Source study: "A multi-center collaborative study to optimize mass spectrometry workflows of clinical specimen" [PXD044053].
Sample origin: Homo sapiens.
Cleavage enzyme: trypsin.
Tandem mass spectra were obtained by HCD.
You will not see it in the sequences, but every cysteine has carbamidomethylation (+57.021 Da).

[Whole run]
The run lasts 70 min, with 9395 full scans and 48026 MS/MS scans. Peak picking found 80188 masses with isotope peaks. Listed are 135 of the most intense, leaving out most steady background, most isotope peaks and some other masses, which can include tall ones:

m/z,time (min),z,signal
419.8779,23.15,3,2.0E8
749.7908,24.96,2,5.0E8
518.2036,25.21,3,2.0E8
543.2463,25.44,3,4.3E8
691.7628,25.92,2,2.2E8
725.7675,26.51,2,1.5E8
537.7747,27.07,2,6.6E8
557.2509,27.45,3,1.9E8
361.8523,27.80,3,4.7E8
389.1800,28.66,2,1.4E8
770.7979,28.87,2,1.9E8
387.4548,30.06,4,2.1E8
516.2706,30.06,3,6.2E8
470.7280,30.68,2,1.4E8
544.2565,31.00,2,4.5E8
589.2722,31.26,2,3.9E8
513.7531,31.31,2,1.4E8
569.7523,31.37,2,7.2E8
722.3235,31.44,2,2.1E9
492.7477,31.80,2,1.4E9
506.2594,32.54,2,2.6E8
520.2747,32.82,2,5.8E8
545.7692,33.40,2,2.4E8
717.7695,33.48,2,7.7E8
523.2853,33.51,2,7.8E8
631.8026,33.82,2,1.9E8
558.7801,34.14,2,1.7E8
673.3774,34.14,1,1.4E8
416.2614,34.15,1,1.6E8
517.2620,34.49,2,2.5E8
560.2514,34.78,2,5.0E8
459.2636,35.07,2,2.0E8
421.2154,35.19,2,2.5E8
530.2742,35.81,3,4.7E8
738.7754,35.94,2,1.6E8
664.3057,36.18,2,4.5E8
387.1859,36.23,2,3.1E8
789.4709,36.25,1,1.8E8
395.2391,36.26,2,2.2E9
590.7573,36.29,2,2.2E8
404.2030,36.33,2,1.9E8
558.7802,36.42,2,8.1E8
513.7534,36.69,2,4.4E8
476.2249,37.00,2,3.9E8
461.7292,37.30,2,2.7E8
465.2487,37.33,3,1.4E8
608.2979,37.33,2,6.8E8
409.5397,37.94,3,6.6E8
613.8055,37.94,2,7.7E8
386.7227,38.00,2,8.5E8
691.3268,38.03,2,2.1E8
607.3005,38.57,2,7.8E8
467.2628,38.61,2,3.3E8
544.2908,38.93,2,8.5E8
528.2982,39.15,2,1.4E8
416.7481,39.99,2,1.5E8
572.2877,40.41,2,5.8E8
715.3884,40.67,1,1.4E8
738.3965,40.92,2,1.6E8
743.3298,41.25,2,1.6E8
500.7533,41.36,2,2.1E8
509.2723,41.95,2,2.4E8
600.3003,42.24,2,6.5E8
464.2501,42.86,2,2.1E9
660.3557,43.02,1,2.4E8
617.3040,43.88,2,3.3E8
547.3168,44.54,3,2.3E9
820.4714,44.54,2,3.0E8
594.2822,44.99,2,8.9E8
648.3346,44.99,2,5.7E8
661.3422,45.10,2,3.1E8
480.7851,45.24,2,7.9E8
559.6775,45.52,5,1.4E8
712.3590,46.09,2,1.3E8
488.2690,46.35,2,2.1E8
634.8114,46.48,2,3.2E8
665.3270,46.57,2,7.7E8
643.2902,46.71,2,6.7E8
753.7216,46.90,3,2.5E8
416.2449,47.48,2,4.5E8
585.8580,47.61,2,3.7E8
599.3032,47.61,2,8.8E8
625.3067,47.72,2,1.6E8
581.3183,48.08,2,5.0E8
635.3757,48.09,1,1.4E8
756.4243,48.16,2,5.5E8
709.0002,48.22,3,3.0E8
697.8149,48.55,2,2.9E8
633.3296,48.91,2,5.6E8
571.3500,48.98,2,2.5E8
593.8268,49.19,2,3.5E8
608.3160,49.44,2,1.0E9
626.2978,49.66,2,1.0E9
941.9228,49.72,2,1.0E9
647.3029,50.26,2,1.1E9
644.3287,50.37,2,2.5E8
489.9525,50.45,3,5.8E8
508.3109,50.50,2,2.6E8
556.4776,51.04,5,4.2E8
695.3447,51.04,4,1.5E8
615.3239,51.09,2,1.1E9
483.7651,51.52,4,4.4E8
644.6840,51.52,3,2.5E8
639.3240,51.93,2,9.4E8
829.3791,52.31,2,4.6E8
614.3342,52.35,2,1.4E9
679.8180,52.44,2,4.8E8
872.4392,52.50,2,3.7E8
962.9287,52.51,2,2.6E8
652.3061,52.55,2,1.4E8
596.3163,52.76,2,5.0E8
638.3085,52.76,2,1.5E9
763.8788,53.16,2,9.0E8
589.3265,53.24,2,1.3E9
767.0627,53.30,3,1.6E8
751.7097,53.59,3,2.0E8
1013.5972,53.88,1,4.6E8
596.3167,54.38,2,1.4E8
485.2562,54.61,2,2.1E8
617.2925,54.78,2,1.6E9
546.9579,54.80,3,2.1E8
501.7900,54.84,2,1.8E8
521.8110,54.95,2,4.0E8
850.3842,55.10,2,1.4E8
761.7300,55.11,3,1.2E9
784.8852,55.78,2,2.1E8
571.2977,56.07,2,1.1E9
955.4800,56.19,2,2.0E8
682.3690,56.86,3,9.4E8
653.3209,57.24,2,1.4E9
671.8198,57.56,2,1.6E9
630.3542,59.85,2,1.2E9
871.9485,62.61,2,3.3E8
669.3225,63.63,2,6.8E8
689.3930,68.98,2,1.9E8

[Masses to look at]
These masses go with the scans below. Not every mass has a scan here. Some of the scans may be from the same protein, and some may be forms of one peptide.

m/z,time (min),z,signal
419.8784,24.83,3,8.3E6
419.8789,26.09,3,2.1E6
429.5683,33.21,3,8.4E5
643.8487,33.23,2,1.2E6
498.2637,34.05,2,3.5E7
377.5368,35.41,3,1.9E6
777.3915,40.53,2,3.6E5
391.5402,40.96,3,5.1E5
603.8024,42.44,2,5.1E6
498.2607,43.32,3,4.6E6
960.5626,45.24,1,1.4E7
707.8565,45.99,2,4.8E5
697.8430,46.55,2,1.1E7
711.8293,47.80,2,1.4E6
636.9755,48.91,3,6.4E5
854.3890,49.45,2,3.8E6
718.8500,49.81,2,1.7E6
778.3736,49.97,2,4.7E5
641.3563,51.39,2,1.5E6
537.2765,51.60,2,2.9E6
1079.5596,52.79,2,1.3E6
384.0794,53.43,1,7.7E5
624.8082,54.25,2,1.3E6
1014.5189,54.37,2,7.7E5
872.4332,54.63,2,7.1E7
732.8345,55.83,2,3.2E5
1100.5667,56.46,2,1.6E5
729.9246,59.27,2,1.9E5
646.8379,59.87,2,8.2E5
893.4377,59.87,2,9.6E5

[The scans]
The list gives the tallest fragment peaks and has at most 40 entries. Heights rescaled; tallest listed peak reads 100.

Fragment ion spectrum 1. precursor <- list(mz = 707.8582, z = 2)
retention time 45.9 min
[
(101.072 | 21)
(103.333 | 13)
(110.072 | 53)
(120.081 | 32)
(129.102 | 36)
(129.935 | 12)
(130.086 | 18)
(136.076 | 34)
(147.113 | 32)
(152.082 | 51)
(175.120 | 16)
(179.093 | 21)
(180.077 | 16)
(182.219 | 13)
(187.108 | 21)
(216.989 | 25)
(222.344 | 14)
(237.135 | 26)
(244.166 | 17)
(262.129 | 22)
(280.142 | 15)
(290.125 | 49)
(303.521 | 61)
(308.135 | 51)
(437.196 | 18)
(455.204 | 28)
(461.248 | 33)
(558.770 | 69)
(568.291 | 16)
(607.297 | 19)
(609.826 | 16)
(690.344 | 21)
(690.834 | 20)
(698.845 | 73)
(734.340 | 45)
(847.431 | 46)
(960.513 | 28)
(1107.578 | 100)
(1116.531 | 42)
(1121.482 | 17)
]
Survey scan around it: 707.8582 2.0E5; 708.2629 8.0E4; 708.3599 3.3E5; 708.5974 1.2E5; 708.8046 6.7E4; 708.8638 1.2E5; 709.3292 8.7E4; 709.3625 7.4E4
Fragment matches: 175.120 is y1+ +R; 461.248 is y4+ +TQG; 734.340 is y7+ +TGD; 847.431 is y8+ +L; 960.513 is y9+ +L; 1107.578 is y10+ +F; 180.077 is b1+ +(ac)-H; 308.135 is b2+ +Q; 455.204 is b3+ +F; 568.291 is b4+ +L; 290.125 is b2-H2O+; 437.196 is b3-H2O+; 152.082 is a1+; 280.142 is a2+; 698.845 is parent-H2O++; 101.072 is immonium Q; 110.072 is immonium H; 120.081 is immonium F
Call: (ac)-HQFLLTGDTQGR [highly likely, 85%]; or something unlisted [less likely, 15%]
From: Alpha-1B-glycoprotein (A1BG, P04217)

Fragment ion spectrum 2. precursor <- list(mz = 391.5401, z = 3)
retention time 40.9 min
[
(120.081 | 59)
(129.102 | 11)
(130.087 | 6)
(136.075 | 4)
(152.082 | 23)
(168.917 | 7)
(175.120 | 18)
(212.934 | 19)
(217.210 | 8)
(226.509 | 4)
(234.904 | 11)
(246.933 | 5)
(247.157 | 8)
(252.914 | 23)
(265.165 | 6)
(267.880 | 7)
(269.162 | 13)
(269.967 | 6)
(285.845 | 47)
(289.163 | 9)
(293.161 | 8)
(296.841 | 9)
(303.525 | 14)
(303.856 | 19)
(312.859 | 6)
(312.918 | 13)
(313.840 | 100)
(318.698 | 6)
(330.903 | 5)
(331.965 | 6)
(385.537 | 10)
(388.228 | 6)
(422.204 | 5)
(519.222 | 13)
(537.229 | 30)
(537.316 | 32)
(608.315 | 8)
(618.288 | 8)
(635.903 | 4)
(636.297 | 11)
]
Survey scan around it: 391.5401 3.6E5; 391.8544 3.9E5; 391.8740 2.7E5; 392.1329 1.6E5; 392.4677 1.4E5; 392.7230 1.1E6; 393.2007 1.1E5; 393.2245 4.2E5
Fragment matches: 175.120 is y1+ +R; 537.316 is y4+ +FSK; 269.162 is y4++; 318.698 is y5++ +V; 293.161 is b2+ +(ac)-HL; 422.204 is b3+ +E; 537.229 is b4+ +D; 636.297 is b5+ +V; 519.222 is b4-H2O+; 618.288 is b5-H2O+; 152.082 is a1+; 265.165 is a2+; 385.537 is parent-H2O+++; 120.081 is immonium F
Call: (ac)-HLEDVFSKR [highly likely, 85%]; or something unlisted [less likely, 15%]
From: Beta-Ala-His dipeptidase (CNDP1, Q96KN2)

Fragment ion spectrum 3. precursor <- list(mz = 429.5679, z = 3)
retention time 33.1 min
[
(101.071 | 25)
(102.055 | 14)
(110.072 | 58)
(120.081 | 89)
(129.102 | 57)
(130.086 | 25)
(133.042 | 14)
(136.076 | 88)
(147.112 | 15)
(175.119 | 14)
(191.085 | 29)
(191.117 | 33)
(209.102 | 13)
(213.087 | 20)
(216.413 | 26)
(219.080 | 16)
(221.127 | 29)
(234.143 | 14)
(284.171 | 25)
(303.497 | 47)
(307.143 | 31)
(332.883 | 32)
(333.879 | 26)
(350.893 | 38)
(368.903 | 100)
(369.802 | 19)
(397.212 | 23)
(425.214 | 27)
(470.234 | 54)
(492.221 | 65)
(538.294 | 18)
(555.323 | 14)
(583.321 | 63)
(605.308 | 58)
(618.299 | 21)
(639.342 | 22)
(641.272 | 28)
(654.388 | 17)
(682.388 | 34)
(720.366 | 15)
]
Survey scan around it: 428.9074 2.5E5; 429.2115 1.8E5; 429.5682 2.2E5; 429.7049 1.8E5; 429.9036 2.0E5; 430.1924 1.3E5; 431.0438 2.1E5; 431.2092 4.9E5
Fragment matches: 147.112 is y1+ +K; 307.143 is y2+ +C; 492.221 is y4+ +GQ; 605.308 is y5+ +I; 470.234 is b4+; 583.321 is b5+ +I; 682.388 is b6+ +V; 129.102 is y1-H2O+; 130.086 is y1-NH3+; 555.323 is a5+; 654.388 is a6+; 101.071 is immonium Q; 102.055 is immonium E; 133.042 is immonium C(cam)
Call: RPSEIVIGQCK [almost certain, 98%]
From: Histidine-rich glycoprotein (HRG, P04196)

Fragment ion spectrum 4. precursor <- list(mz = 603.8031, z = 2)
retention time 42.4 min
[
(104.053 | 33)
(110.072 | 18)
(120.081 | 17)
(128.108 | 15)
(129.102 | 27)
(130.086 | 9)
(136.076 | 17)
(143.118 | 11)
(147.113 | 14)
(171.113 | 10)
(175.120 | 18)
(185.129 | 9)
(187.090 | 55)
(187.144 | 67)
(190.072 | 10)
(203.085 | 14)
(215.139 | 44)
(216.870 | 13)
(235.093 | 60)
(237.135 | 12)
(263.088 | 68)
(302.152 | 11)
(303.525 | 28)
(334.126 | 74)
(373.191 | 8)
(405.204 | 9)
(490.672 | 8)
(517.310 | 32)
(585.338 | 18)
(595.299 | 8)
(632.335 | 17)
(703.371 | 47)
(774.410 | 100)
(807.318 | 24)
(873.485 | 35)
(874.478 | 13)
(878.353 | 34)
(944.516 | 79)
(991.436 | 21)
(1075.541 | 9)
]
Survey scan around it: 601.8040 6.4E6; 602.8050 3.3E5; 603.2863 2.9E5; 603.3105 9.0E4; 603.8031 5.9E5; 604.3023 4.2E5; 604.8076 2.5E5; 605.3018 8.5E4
Fragment matches: 175.120 is y1+ +R; 517.310 is y4+ +TLQ; 632.335 is y5+ +D; 703.371 is y6+ +A; 774.410 is y7+ +A; 873.485 is y8+ +V; 944.516 is y9+ +A; 263.088 is b2+ +MM; 334.126 is b3+ +A; 235.093 is a2+; 143.118 is internal AV-CO; 171.113 is internal AV; 187.144 is internal TL-CO; 203.085 is internal MA; 215.139 is internal TL; 302.152 is internal MAV; 373.191 is internal MAVA; 104.053 is immonium M
Call: MMAVAADTLQR [almost certain, 99%]
From: Beta-Ala-His dipeptidase (CNDP1, Q96KN2)

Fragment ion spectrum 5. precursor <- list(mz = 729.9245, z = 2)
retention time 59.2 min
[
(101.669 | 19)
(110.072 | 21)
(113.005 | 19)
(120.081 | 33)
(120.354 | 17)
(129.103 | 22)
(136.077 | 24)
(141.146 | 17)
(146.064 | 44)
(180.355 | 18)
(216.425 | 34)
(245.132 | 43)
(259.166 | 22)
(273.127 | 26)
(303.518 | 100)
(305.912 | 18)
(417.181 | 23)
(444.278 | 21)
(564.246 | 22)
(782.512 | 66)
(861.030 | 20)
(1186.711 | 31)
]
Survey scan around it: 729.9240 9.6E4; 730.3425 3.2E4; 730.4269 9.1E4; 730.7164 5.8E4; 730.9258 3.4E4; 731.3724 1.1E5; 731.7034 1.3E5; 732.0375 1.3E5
Fragment matches: 444.278 is y4+; 782.512 is y7+ +PLK; 1186.711 is y11+; 273.127 is b2+ +(ac)-MV; 417.181 is b4+ +SG; 564.246 is b5+ +F; 129.103 is y1-H2O+; 146.064 is a1+; 245.132 is a2+; 120.081 is immonium F
Call: (ac)-MVSGFIPLKPTVK [less likely, 35%]; or something unlisted [more likely than not, 65%]
From: Alpha-2-macroglobulin (A2M, P01023) (or a close relative), if the peptide is right

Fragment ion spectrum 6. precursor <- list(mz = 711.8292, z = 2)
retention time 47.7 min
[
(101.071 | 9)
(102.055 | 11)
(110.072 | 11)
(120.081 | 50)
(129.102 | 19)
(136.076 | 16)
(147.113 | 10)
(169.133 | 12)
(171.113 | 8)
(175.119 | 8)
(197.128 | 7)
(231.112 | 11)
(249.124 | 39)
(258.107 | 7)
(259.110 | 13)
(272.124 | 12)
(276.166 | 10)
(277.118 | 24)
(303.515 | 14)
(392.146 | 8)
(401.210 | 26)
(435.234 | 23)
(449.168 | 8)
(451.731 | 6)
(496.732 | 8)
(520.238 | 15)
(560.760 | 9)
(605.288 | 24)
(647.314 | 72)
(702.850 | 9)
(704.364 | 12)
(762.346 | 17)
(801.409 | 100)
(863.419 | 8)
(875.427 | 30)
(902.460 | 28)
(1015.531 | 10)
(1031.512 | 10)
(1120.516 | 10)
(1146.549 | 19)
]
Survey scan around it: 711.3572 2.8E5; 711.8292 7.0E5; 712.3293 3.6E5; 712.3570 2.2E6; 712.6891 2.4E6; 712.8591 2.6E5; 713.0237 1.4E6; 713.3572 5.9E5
Fragment matches: 175.119 is y1+ +R; 435.234 is y3+ +YP; 647.314 is y5+ +PD; 762.346 is y6+ +D; 875.427 is y7+ +L; 1031.512 is y9+ +GV; 1146.549 is y10+ +D; 277.118 is b2+ +FE; 392.146 is b3+ +D; 449.168 is b4+ +G; 259.110 is b2-H2O+; 249.124 is a2+; 272.124 is internal DGV; 102.055 is immonium E; 120.081 is immonium F; 136.076 is immonium Y
Call: FEDGVLDPDYPR [almost certain, 99%]
From: Vitronectin (VTN, P04004)

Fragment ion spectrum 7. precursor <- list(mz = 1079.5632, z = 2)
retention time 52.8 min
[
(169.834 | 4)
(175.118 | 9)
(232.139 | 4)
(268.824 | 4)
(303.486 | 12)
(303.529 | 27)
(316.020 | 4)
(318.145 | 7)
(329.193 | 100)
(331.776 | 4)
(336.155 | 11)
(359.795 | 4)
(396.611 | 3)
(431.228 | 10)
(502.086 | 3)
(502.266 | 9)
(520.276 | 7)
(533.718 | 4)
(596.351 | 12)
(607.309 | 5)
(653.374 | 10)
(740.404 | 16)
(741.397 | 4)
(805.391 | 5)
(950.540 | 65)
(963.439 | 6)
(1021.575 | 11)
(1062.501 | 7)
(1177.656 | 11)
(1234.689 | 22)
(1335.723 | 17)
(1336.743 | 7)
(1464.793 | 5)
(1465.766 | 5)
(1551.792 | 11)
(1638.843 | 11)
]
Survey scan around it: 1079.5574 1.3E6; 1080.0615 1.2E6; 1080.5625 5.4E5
Fragment matches: 175.118 is y1+ +R; 232.139 is y2+ +G; 329.193 is y3+ +P; 596.351 is y6+ +PGI; 653.374 is y7+ +G; 740.404 is y8+ +S; 950.540 is y10+ +PI; 1021.575 is y11+ +A; 1177.656 is y13+ +VG; 1234.689 is y14+ +G; 1335.723 is y15+ +T; 1464.793 is y16+ +E; 1638.843 is y18+ +SS; 336.155 is b3+ +SFT; 520.276 is b5+ +LA; 607.309 is b6+ +S; 318.145 is b3-H2O+; 431.228 is b4-H2O+; 502.266 is b5-H2O+; 963.439 is b10-H2O+; 1062.501 is b11-H2O+
Call: SFTLASSETGVGAPISGPGIPGR [almost certain, 99%]
From: Chitinase-3-like protein 1 (CHI3L1, P36222)

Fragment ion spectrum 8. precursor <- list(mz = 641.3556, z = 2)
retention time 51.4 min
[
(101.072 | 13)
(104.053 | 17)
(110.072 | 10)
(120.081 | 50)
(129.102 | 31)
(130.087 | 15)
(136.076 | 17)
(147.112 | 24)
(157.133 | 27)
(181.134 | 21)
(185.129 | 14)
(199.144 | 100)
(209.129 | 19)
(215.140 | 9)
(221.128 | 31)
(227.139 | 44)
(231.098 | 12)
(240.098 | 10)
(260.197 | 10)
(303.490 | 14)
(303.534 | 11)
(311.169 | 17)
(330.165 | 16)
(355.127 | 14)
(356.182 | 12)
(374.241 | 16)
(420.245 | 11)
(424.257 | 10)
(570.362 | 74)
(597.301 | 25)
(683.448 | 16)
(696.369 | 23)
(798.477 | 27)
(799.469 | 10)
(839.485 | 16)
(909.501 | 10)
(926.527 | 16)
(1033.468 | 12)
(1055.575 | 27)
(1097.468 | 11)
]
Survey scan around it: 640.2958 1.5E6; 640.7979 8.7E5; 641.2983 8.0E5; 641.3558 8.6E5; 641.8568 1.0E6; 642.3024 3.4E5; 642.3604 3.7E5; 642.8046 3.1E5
Fragment matches: 147.112 is y1+ +K; 260.197 is y2+ +I; 374.241 is y3+ +N; 570.362 is y5+ +PV; 683.448 is y6+ +L; 798.477 is y7+ +D; 926.527 is y8+ +Q; 1055.575 is y9+ +E; 227.139 is b2+ +(ac)-AL; 356.182 is b3+ +E; 129.102 is y1-H2O+; 130.087 is y1-NH3+; 909.501 is y8-NH3+; 209.129 is b2-H2O+; 199.144 is a2+; 311.169 is internal PVN; 424.257 is internal LPVN; 101.072 is immonium Q
Call: (ac)-ALEQDLPVNIK [highly likely, 85%]; or something unlisted [less likely, 15%]
From: Beta-Ala-His dipeptidase (CNDP1, Q96KN2)

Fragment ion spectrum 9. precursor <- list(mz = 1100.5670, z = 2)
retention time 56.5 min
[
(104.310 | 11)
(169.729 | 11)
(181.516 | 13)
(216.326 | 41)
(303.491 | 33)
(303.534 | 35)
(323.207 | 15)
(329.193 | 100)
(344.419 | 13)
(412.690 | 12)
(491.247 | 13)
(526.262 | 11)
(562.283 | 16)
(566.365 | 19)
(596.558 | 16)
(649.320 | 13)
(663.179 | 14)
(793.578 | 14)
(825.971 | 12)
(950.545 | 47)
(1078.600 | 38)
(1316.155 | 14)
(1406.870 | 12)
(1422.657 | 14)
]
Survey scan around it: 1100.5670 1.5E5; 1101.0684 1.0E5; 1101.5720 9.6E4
Fragment matches: 329.193 is y3+ +PGR; 950.545 is y10+; 1078.600 is y12+ +GA; 491.247 is b4+; 562.283 is b5+ +A; 649.320 is b6+ +S
Call: (ac)-SFTLASSETGVGAPISGPGIPGR [less likely, 35%]; or something unlisted [more likely than not, 65%]
From: Chitinase-3-like protein 1 (CHI3L1, P36222), if the peptide is right

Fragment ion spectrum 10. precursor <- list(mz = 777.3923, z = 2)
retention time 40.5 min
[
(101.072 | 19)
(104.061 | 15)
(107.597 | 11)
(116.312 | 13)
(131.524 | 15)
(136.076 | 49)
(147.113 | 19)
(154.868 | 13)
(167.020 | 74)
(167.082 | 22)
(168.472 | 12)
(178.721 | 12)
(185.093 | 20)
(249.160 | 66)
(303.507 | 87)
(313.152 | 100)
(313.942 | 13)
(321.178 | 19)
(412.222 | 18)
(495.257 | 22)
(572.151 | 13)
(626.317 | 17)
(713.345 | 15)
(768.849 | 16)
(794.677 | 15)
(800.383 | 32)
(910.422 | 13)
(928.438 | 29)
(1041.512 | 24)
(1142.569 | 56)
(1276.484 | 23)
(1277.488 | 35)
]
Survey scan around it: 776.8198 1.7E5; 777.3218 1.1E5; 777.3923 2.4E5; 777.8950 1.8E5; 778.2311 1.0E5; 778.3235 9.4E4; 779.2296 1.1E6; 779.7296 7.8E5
Fragment matches: 147.113 is y1+ +K; 321.178 is y3+ +SS; 626.317 is y6+ +GTF; 713.345 is y7+ +S; 800.383 is y8+ +S; 928.438 is y9+ +Q; 1041.512 is y10+ +I; 1142.569 is y11+ +T; 185.093 is b2+ +(ac)-AA; 313.152 is b3+ +Q; 412.222 is b4+ +V; 910.422 is y9-H2O+; 167.082 is b2-H2O+; 495.257 is b5-H2O+; 101.072 is immonium Q
Call: (ac)-AAQVTIQSSGTFSSK [highly likely, 85%]; or something unlisted [less likely, 15%]
From: Alpha-2-macroglobulin (A2M, P01023)

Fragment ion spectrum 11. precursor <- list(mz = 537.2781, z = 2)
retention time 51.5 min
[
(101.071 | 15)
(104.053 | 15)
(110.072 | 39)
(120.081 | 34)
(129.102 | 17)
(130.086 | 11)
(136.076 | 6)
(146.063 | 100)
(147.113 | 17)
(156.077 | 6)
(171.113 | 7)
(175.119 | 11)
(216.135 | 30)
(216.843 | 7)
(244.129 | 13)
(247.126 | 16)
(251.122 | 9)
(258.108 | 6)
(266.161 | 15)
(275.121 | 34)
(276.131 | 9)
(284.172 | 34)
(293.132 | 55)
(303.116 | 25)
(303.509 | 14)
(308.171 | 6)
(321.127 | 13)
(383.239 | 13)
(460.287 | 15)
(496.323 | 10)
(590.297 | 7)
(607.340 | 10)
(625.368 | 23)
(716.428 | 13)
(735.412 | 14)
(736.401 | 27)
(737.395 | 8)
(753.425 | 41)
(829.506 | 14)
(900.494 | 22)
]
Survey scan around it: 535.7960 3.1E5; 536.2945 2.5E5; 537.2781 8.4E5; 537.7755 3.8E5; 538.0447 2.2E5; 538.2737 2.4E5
Fragment matches: 147.113 is y1+ +K; 284.172 is y2+ +H; 383.239 is y3+ +V; 496.323 is y4+ +I; 625.368 is y5+ +E; 753.425 is y6+ +Q; 900.494 is y7+ +F; 321.127 is b2+ +(ac)-MF; 129.102 is y1-H2O+; 130.086 is y1-NH3+; 266.161 is y2-H2O+; 735.412 is y6-H2O+; 736.401 is y6-NH3+; 303.116 is b2-H2O+; 146.063 is a1+; 293.132 is a2+; 258.108 is internal QE; 101.071 is immonium Q; 104.053 is immonium M; 110.072 is immonium H; 120.081 is immonium F
Call: (ac)-MFQEIVHK [more likely than not, 80%]; or something unlisted [less likely, 20%]
From: Beta-Ala-His dipeptidase (CNDP1, Q96KN2), if the peptide is right

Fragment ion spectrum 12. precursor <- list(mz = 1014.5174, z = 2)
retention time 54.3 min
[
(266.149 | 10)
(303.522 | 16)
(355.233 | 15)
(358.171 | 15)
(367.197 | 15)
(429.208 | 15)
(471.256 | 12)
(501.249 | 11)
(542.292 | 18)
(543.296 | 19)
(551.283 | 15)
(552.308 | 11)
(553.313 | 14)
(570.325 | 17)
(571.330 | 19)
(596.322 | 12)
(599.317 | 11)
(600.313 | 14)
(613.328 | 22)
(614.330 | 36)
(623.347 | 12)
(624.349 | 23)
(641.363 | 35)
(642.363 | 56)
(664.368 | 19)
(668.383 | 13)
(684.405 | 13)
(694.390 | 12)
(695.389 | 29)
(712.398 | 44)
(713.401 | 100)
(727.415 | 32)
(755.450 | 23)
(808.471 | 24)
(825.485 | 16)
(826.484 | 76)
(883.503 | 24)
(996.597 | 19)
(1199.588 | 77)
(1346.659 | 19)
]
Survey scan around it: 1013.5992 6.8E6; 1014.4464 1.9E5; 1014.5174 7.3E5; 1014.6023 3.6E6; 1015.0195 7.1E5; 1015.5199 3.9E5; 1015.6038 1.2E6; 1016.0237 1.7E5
Fragment matches: 1199.588 is y11+; 1346.659 is y12+ +F; 551.283 is b6-H2O+; 664.368 is b7-H2O+
Call: (ac)-AAPSVTLFPPSSEELQANK [less likely, 30%]; or something unlisted [more likely than not, 70%]
From: Immunoglobulin lambda constant 2 (IGLC2, P0DOY2) (or a close relative), if the peptide is right

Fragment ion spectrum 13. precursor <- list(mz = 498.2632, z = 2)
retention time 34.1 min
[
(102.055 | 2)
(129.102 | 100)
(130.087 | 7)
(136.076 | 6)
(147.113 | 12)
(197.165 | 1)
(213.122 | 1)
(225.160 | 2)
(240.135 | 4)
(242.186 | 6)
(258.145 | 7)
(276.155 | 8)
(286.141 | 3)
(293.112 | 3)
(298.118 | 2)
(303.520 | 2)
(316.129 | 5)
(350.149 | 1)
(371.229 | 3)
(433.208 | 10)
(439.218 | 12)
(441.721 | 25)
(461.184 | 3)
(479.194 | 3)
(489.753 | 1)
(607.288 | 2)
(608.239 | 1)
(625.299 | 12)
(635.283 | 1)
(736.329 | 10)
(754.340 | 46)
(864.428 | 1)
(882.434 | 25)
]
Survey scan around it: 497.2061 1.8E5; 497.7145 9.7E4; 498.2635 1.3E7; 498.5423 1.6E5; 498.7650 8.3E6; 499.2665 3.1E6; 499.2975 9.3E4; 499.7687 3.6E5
Fragment matches: 147.113 is y1+ +K; 276.155 is y2+ +E; 439.218 is y3+ +Y; 625.299 is y4+ +W; 754.340 is y5+ +E; 882.434 is y6+ +K; 441.721 is y6++; 242.186 is b2+ +IK; 371.229 is b3+ +E; 129.102 is y1-H2O+; 130.087 is y1-NH3+; 258.145 is y2-H2O+; 607.288 is y4-H2O+; 736.329 is y5-H2O+; 864.428 is y6-H2O+; 433.208 is y6-NH3++; 225.160 is b2-NH3+; 489.753 is parent-NH3++; 293.112 is internal YE; 298.118 is internal EW-H2O; 316.129 is internal EW; 350.149 is internal WY; 461.184 is internal EWY-H2O; 479.194 is internal EWY; 608.239 is internal EWYE; 102.055 is immonium E; 136.076 is immonium Y
Call: IKEWYEK [almost certain, 98%]
From: Keratin, type I cytoskeletal 10 (KRT10, P13645) (or a close relative)

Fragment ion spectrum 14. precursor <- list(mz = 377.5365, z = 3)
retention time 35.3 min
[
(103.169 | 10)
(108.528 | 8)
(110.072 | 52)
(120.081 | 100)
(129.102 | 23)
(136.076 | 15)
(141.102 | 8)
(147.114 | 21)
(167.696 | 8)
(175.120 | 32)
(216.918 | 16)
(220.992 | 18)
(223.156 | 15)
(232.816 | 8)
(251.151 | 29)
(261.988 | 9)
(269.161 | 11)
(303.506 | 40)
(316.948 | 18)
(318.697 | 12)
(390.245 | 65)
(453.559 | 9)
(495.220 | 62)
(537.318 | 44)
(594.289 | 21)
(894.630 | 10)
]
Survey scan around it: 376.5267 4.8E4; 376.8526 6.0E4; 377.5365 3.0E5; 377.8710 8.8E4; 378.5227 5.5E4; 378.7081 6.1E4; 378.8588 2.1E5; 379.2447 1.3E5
Relative to scan 2, this peptide measures about 42.01 Da lighter. The peaks in common include that scan's y1+, y4+, y4++ and y5++. Shifted by that mass: that scan's b2+ to 251.151, b4+ to 495.220, b5+ to 594.289.
Fragment matches: 175.120 is y1+ +R; 390.245 is y3+ +SK; 537.318 is y4+ +F; 269.161 is y4++; 318.697 is y5++ +V; 251.151 is b2+ +HL; 495.220 is b4+ +ED; 594.289 is b5+ +V; 223.156 is a2+; 110.072 is immonium H; 120.081 is immonium F
Call: HLEDVFSKR [almost certain, 99%]
From: Beta-Ala-His dipeptidase (CNDP1, Q96KN2)

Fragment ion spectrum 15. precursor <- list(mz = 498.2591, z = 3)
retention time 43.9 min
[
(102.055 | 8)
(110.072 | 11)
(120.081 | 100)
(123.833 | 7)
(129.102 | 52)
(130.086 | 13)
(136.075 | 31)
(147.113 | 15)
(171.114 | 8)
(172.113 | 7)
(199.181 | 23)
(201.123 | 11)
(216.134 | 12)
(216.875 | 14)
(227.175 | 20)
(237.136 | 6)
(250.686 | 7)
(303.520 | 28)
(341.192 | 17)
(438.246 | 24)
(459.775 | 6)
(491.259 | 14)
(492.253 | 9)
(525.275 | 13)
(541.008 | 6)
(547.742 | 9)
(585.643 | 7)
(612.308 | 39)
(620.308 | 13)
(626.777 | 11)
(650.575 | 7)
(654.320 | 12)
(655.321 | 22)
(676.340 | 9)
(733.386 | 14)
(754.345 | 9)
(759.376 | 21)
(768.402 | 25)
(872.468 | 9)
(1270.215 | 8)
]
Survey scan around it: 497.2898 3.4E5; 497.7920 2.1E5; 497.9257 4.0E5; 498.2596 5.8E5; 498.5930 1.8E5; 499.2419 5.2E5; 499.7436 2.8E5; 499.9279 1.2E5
Fragment matches: -
Call: unassigned

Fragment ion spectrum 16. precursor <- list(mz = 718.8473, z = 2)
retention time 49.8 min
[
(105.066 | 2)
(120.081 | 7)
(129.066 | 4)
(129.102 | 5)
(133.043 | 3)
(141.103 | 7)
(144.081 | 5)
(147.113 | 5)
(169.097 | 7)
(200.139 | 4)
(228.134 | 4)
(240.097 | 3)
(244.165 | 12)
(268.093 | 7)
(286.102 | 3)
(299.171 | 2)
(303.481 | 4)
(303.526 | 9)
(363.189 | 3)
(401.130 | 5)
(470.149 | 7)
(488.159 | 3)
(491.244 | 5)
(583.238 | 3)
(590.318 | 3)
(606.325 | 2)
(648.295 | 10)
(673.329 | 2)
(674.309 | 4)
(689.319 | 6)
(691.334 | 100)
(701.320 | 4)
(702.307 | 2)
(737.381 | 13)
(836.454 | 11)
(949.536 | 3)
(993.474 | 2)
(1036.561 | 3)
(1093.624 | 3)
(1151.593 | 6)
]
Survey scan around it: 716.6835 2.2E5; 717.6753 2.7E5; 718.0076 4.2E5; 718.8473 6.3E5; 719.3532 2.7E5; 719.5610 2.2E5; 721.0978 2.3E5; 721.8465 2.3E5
Fragment matches: 147.113 is y1+ +K; 363.189 is y3+ +TD; 491.244 is y4+ +Q; 590.318 is y5+ +V; 737.381 is y6+ +F; 836.454 is y7+ +V; 949.536 is y8+ +L; 1036.561 is y9+ +S; 1151.593 is y10+ +D; 286.102 is b2+ +(ac)-NE; 401.130 is b3+ +D; 488.159 is b4+ +S; 129.102 is y1-H2O+; 268.093 is b2-H2O+; 470.149 is b4-H2O+; 583.238 is b5-H2O+; 129.066 is a1+; 120.081 is immonium F
Call: (ac)-NEDSLVFVQTDK [highly likely, 90%]
From: Alpha-2-macroglobulin (A2M, P01023)

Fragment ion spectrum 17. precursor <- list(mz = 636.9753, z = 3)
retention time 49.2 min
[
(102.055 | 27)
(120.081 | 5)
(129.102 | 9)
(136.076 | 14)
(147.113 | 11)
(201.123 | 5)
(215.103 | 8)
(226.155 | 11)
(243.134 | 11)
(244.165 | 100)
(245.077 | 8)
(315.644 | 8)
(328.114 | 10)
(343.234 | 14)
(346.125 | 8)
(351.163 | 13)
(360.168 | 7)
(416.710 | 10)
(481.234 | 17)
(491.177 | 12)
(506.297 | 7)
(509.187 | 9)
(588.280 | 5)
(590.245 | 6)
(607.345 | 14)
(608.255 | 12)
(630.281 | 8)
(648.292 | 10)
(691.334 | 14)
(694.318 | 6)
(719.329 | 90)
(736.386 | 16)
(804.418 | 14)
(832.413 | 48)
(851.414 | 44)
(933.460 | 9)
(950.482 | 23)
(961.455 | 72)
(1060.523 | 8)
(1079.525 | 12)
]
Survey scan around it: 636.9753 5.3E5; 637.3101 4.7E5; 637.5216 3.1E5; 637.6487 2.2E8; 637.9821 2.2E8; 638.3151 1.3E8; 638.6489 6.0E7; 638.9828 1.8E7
Fragment matches: -
Call: no confident match

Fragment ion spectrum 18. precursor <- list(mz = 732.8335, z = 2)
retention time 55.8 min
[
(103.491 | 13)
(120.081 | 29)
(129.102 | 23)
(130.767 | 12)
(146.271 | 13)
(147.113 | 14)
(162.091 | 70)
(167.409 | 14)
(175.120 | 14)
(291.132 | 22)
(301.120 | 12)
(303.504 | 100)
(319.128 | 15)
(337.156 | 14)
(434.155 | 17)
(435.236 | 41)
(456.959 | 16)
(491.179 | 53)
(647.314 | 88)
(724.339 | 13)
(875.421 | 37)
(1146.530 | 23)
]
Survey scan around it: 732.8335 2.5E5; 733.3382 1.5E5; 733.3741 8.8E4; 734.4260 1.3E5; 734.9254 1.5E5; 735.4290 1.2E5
Compared with scan 6, this peptide measures about 42.01 Da heavier. Shared peaks include that scan's y1+, y3+, y5+, y7+ and y10+. Moved by the same mass: that scan's b2+ to 319.128, b3+ to 434.155, b4+ to 491.179.
Fragment matches: 175.120 is y1+ +R; 435.236 is y3+ +YP; 647.314 is y5+ +PD; 875.421 is y7+ +LD; 1146.530 is y10+ +DGV; 319.128 is b2+ +(ac)-FE; 434.155 is b3+ +D; 491.179 is b4+ +G; 301.120 is b2-H2O+; 162.091 is a1+; 291.132 is a2+; 120.081 is immonium F
Call: (ac)-FEDGVLDPDYPR [highly likely, 90%]
From: Vitronectin (VTN, P04004)

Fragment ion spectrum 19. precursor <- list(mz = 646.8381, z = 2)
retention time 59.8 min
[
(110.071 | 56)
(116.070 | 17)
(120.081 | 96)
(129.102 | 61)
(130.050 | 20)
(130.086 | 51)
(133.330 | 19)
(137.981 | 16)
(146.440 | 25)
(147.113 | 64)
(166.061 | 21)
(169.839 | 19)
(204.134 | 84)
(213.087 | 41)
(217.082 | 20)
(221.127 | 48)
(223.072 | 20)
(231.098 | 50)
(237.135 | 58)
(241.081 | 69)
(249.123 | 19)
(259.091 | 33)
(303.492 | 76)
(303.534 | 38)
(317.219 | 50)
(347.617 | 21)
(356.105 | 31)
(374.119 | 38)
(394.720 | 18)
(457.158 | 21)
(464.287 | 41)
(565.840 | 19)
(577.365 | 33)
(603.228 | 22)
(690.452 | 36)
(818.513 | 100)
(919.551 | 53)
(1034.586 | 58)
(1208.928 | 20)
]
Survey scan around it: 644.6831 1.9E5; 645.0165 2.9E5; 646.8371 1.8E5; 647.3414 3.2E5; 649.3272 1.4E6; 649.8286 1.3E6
Fragment matches: 147.113 is y1+ +K; 204.134 is y2+ +G; 317.219 is y3+ +I; 464.287 is y4+ +F; 577.365 is y5+ +L; 690.452 is y6+ +L; 818.513 is y8+ +GA; 919.551 is y9+ +T; 1034.586 is y10+ +D; 259.091 is b2+ +(ac)-DT; 374.119 is b3+ +D; 603.228 is b6+ +TGA; 129.102 is y1-H2O+; 130.086 is y1-NH3+; 241.081 is b2-H2O+; 356.105 is b3-H2O+; 457.158 is b4-H2O+; 130.050 is a1+; 231.098 is a2+; 217.082 is internal TD; 120.081 is immonium F
Call: (ac)-DTDTGALLFIGK [highly likely, 90%]
From: Pigment epithelium-derived factor (SERPINF1, P36955)

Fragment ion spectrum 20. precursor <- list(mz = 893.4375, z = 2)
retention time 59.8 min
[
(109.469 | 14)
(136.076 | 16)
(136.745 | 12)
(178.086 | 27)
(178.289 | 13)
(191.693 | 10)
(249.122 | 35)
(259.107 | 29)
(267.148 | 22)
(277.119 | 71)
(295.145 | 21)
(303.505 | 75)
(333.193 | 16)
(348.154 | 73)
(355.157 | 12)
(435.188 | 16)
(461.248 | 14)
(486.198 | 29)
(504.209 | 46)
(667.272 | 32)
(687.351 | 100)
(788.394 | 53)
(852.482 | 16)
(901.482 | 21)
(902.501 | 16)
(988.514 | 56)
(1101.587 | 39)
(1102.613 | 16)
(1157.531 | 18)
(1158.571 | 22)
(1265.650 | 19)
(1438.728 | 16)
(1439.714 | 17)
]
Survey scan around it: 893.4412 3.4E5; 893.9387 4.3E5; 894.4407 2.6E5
Fragment matches: 333.193 is y2+ +WK; 461.248 is y3+ +Q; 687.351 is y5+ +PE; 788.394 is y6+ +T; 901.482 is y7+ +L; 988.514 is y8+ +S; 1101.587 is y9+ +L; 1438.728 is y12+ +SSY; 277.119 is b2+ +(ac)-YA; 348.154 is b3+ +A; 435.188 is b4+ +S; 259.107 is b2-H2O+; 504.209 is b5-H2O+; 667.272 is b6-H2O+; 178.086 is a1+; 249.122 is a2+; 136.076 is immonium Y
Call: (ac)-YAASSYLSLTPEQWK [highly likely, 90%]
From: Immunoglobulin lambda constant 2 (IGLC2, P0DOY2) (or a close relative)

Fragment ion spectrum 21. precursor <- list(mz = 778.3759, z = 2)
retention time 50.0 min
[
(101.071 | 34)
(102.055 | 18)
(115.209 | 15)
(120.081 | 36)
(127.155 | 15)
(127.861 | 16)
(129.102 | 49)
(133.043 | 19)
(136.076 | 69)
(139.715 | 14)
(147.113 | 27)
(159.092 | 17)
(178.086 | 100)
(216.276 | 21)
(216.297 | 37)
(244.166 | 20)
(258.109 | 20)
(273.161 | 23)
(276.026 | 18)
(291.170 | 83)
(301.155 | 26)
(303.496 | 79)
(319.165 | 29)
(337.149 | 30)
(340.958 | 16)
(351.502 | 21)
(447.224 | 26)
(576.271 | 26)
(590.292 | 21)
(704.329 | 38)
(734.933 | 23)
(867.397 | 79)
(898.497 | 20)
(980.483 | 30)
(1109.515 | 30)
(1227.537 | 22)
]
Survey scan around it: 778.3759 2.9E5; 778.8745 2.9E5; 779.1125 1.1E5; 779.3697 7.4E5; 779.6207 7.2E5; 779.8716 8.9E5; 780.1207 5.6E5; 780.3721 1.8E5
Fragment matches: 147.113 is y1+ +K; 590.292 is y5+; 704.329 is y6+ +N; 867.397 is y7+ +Y; 980.483 is y8+ +I; 1109.515 is y9+ +E; 319.165 is b2+ +(ac)-YL; 447.224 is b3+ +Q; 576.271 is b4+ +E; 129.102 is y1-H2O+; 301.155 is b2-H2O+; 178.086 is a1+; 291.170 is a2+; 258.109 is internal QE; 101.071 is immonium Q; 102.055 is immonium E; 136.076 is immonium Y
Call: (ac)-YLQEIYNSNNQK [highly likely, 85%]; or something unlisted [less likely, 15%]
From: Fibrinogen gamma chain (FGG, P02679)

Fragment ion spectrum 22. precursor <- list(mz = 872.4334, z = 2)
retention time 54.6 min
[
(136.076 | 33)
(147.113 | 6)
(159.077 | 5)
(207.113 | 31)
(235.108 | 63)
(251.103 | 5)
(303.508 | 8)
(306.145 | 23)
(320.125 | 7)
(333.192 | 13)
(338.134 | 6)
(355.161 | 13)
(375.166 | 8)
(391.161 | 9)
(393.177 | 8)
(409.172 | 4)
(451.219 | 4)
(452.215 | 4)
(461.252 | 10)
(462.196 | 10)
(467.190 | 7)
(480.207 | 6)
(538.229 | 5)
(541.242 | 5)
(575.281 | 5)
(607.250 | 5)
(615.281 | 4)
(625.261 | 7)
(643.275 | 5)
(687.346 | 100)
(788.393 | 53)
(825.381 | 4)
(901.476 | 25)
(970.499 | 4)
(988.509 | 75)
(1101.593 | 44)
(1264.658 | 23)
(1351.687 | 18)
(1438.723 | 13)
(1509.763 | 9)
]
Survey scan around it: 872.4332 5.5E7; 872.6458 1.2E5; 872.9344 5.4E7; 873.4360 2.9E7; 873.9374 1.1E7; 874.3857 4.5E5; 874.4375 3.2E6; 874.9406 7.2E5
Against scan 20, the neutral mass is about 42.01 Da lighter. The peaks in common include that scan's y2+, y3+, y5+, y6+, y7+, y8+, y9+ and y12+. Shifted by that mass: that scan's b2+ to 235.108, b3+ to 306.145, b4+ to 393.177.
Fragment matches: 147.113 is y1+ +K; 333.192 is y2+ +W; 461.252 is y3+ +Q; 687.346 is y5+ +PE; 788.393 is y6+ +T; 901.476 is y7+ +L; 988.509 is y8+ +S; 1101.593 is y9+ +L; 1264.658 is y10+ +Y; 1351.687 is y11+ +S; 1438.723 is y12+ +S; 1509.763 is y13+ +A; 235.108 is b2+ +YA; 306.145 is b3+ +A; 393.177 is b4+ +S; 480.207 is b5+ +S; 643.275 is b6+ +Y; 970.499 is y8-H2O+; 375.166 is b4-H2O+; 462.196 is b5-H2O+; 625.261 is b6-H2O+; 825.381 is b8-H2O+; 207.113 is a2+; 452.215 is a5+; 615.281 is a6+; 159.077 is internal AS; 251.103 is internal SY; 320.125 is internal SSY-H2O; 338.134 is internal SSY; 355.161 is internal PEQ; 409.172 is internal ASSY; 451.219 is internal SSYL; 541.242 is internal PEQW; 136.076 is immonium Y
Call: YAASSYLSLTPEQWK [almost certain, 99%]
From: Immunoglobulin lambda constant 2 (IGLC2, P0DOY2) (or a close relative)

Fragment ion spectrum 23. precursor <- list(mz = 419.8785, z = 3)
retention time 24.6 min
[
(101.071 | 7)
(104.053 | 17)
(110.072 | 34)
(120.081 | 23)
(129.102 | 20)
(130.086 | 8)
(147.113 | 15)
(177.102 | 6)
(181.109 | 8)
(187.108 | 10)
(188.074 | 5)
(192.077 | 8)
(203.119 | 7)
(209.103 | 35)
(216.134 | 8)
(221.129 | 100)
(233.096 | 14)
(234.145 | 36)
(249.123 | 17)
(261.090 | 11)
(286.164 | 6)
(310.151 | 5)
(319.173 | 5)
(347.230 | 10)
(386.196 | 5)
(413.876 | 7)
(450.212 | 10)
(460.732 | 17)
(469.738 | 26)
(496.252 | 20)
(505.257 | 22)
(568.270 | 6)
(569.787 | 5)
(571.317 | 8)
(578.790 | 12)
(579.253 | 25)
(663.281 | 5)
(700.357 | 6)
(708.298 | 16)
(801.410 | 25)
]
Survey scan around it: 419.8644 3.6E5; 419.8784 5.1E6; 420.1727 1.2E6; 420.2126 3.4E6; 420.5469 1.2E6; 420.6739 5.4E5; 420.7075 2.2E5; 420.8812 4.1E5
Fragment matches: 147.113 is y1+ +K; 234.145 is y2+ +S; 221.129 is b4++; 129.102 is y1-H2O+; 130.086 is y1-NH3+; 216.134 is y2-H2O+; 177.102 is y3-H2O++; 413.876 is parent-H2O+++; 101.071 is immonium Q; 104.053 is immonium M; 110.072 is immonium H
Call: KPSQADM(ox)LHSK [less likely, 35%]; or something unlisted [more likely than not, 65%]
From: Ermin (ERMN, Q8TAM6), if the peptide is right

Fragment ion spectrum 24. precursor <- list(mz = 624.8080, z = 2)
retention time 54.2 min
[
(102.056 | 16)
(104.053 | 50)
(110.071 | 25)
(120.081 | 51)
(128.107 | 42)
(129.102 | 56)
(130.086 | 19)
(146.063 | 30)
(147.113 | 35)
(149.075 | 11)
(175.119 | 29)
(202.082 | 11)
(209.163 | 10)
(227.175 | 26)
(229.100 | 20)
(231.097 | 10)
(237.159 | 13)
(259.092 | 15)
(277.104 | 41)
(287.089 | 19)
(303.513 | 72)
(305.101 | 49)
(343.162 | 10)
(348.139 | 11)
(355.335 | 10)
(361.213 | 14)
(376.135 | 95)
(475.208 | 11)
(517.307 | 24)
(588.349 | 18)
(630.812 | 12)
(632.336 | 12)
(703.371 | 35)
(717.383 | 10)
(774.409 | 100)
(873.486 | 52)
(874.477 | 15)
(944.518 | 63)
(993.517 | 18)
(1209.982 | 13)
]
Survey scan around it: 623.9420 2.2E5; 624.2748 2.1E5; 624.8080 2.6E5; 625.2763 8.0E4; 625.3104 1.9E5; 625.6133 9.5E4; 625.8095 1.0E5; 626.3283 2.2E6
Compared with scan 4, this peptide measures about 42.01 Da heavier. Recurring here: that scan's y1+, y4+, y5+, y6+, y7+, y8+ and y9+. Moved by the same mass: scan 4's b2+ to 305.101, b3+ to 376.135.
Fragment matches: 175.119 is y1+ +R; 517.307 is y4+ +TLQ; 632.336 is y5+ +D; 703.371 is y6+ +A; 774.409 is y7+ +A; 873.486 is y8+ +V; 944.518 is y9+ +A; 305.101 is b2+ +(+26)-MM(ox); 376.135 is b3+ +A; 475.208 is b4+ +V; 287.089 is b2-H2O+; 277.104 is a2+; 348.139 is a3+; 104.053 is immonium M
Call: (+26)-MM(ox)AVAADTLQR [more likely than not, 70%]; or (+26)-M(ox)MAVAADTLQR [less likely, 15%]; or something unlisted [less likely, 15%]
From: Beta-Ala-His dipeptidase (CNDP1, Q96KN2)

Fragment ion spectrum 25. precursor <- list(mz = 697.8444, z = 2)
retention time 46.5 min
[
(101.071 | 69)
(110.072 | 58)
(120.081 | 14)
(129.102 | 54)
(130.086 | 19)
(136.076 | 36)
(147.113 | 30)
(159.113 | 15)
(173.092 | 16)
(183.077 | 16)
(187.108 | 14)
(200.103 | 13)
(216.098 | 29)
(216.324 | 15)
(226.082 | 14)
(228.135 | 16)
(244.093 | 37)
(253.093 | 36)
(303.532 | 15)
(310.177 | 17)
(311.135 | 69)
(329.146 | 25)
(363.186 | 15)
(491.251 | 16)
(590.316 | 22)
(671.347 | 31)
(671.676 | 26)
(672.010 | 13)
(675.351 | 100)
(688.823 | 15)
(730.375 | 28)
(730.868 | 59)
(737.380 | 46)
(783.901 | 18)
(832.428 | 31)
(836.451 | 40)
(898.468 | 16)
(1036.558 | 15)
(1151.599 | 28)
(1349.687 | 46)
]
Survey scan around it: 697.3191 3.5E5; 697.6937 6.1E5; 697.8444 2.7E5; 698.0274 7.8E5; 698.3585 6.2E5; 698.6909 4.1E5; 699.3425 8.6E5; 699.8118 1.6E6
Against scan 16, the neutral mass is about 42.01 Da lighter. The peaks in common include scan 16's y1+, y3+, y4+, y5+, y6+, y7+, y9+ and y10+. Moved by the same mass: that scan's b2+ to 244.093.
Fragment matches: 147.113 is y1+ +K; 363.186 is y3+ +TD; 491.251 is y4+ +Q; 590.316 is y5+ +V; 737.380 is y6+ +F; 836.451 is y7+ +V; 1036.558 is y9+ +SL; 1151.599 is y10+ +D; 244.093 is b2+ +NE; 129.102 is y1-H2O+; 130.086 is y1-NH3+; 226.082 is b2-H2O+; 216.098 is a2+; 101.071 is immonium Q; 120.081 is immonium F
Call: NEDSLVFVQTDK [almost certain, 99%]
From: Alpha-2-macroglobulin (A2M, P01023)

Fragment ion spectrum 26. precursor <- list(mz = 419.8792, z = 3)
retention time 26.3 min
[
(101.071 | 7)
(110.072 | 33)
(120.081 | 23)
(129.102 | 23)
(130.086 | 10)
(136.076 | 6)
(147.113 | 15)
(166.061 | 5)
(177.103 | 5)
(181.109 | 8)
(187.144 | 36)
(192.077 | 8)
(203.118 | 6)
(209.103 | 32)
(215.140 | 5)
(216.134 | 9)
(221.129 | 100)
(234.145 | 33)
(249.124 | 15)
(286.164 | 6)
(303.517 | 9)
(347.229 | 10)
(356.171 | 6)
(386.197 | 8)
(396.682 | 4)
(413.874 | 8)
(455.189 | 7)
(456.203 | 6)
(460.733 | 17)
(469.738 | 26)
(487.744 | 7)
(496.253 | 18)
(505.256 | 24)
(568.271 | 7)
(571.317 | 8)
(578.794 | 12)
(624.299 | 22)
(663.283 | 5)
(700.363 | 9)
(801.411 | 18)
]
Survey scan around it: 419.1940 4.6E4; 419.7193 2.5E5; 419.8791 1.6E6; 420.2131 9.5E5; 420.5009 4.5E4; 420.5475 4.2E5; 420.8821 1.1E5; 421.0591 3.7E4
Fragment matches: 147.113 is y1+ +K; 234.145 is y2+ +S; 221.129 is b4++; 129.102 is y1-H2O+; 130.086 is y1-NH3+; 216.134 is y2-H2O+; 177.103 is y3-H2O++; 413.874 is parent-H2O+++; 101.071 is immonium Q; 110.072 is immonium H
Call: KPSQADM(ox)LHSK [less likely, 35%]; or something unlisted [more likely than not, 65%]
From: Ermin (ERMN, Q8TAM6), if the peptide is right

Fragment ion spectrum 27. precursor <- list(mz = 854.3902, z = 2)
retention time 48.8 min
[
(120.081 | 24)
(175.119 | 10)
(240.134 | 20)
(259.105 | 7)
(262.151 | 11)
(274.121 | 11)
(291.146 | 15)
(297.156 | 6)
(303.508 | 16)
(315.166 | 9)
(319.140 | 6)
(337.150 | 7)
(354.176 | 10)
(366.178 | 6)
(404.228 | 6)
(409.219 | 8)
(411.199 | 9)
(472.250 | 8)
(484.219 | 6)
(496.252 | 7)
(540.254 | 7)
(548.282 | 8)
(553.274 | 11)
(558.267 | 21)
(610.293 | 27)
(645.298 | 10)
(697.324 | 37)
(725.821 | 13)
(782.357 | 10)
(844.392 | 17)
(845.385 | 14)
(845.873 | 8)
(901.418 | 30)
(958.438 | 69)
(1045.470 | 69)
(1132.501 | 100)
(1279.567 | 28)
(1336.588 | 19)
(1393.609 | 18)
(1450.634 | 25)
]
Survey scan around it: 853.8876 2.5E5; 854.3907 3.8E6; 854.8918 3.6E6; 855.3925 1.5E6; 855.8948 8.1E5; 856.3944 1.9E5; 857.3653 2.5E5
Fragment matches: 175.119 is y1+ +R; 262.151 is y2+ +S; 409.219 is y3+ +F; 496.252 is y4+ +S; 553.274 is y5+ +G; 610.293 is y6+ +G; 697.324 is y7+ +S; 844.392 is y8+ +F; 901.418 is y9+ +G; 958.438 is y10+ +G; 1045.470 is y11+ +S; 1132.501 is y12+ +S; 1279.567 is y13+ +F; 1336.588 is y14+ +G; 1393.609 is y15+ +G; 1450.634 is y16+ +G; 725.821 is y16++; 782.357 is y17++ +L; 315.166 is b4+; 240.134 is b3-H2O+; 297.156 is b4-H2O+; 354.176 is b5-H2O+; 411.199 is b6-H2O+; 558.267 is b7-H2O+; 645.298 is b8-H2O+; 845.385 is parent-H2O++; 845.873 is parent-NH3++; 319.140 is internal GGGF; 120.081 is immonium F
Call: GSLGGGFSSGGFSGGSFSR [almost certain, 99%]
From: Keratin, type I cytoskeletal 10 (KRT10, P13645) (or a close relative)

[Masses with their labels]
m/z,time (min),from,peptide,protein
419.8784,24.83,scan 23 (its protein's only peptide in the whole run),KPSQADM(ox)LHSK (only a guess),"ERMN, if the peptide is right (rests on one peptide)"
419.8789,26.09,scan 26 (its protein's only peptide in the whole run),KPSQADM(ox)LHSK (only a guess),"ERMN, if the peptide is right (rests on one peptide)"
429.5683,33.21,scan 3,RPSEIVIGQCK,HRG
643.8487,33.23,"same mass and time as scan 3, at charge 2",RPSEIVIGQCK,HRG
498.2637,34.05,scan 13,IKEWYEK,KRT10 (or a close relative)
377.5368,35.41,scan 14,HLEDVFSKR,CNDP1
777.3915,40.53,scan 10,(ac)-AAQVTIQSSGTFSSK,A2M
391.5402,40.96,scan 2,(ac)-HLEDVFSKR,CNDP1
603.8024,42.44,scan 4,MMAVAADTLQR,CNDP1
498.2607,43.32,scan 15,unknown,-
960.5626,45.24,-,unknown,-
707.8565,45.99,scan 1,(ac)-HQFLLTGDTQGR,A1BG
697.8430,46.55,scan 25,NEDSLVFVQTDK,A2M
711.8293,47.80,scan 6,FEDGVLDPDYPR,VTN
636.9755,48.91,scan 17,unknown,-
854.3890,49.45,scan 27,GSLGGGFSSGGFSGGSFSR,KRT10 (or a close relative)
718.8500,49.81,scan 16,(ac)-NEDSLVFVQTDK,A2M
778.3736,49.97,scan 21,(ac)-YLQEIYNSNNQK,FGG
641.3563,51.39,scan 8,(ac)-ALEQDLPVNIK,CNDP1
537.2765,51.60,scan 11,(ac)-MFQEIVHK (uncertain),"CNDP1, if the peptide is right"
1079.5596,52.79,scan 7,SFTLASSETGVGAPISGPGIPGR,CHI3L1
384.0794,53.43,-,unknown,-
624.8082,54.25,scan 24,(+26)-MM(ox)AVAADTLQR (site uncertain),CNDP1
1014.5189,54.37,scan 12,(ac)-AAPSVTLFPPSSEELQANK (only a guess),"IGLC2 (or a close relative), if the peptide is right"
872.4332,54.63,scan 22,YAASSYLSLTPEQWK,IGLC2 (or a close relative)
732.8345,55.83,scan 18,(ac)-FEDGVLDPDYPR,VTN
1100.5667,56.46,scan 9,(ac)-SFTLASSETGVGAPISGPGIPGR (only a guess),"CHI3L1, if the peptide is right"
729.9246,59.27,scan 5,(ac)-MVSGFIPLKPTVK (only a guess),"A2M (or a close relative), if the peptide is right"
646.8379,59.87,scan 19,(ac)-DTDTGALLFIGK,SERPINF1
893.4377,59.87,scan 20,(ac)-YAASSYLSLTPEQWK,IGLC2 (or a close relative)

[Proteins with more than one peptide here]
- Scans 2, 4, 8, 14 and 24: 3 peptides of Beta-Ala-His dipeptidase (CNDP1, Q96KN2). These scans cover residues 77-87, 182-192 and 393-401 of its 507 residues. Scan 11 may belong here too.
- Scans 10, 16 and 25: 2 peptides of Alpha-2-macroglobulin (A2M, P01023). These scans cover residues 124-135 and 1275-1289 of its 1474 residues. Scan 5 may belong here too.
- Scans 13 and 27: 2 peptides of Keratin, type I cytoskeletal 10 (KRT10, P13645). These scans cover residues 41-59 and 178-184 of its 584 residues.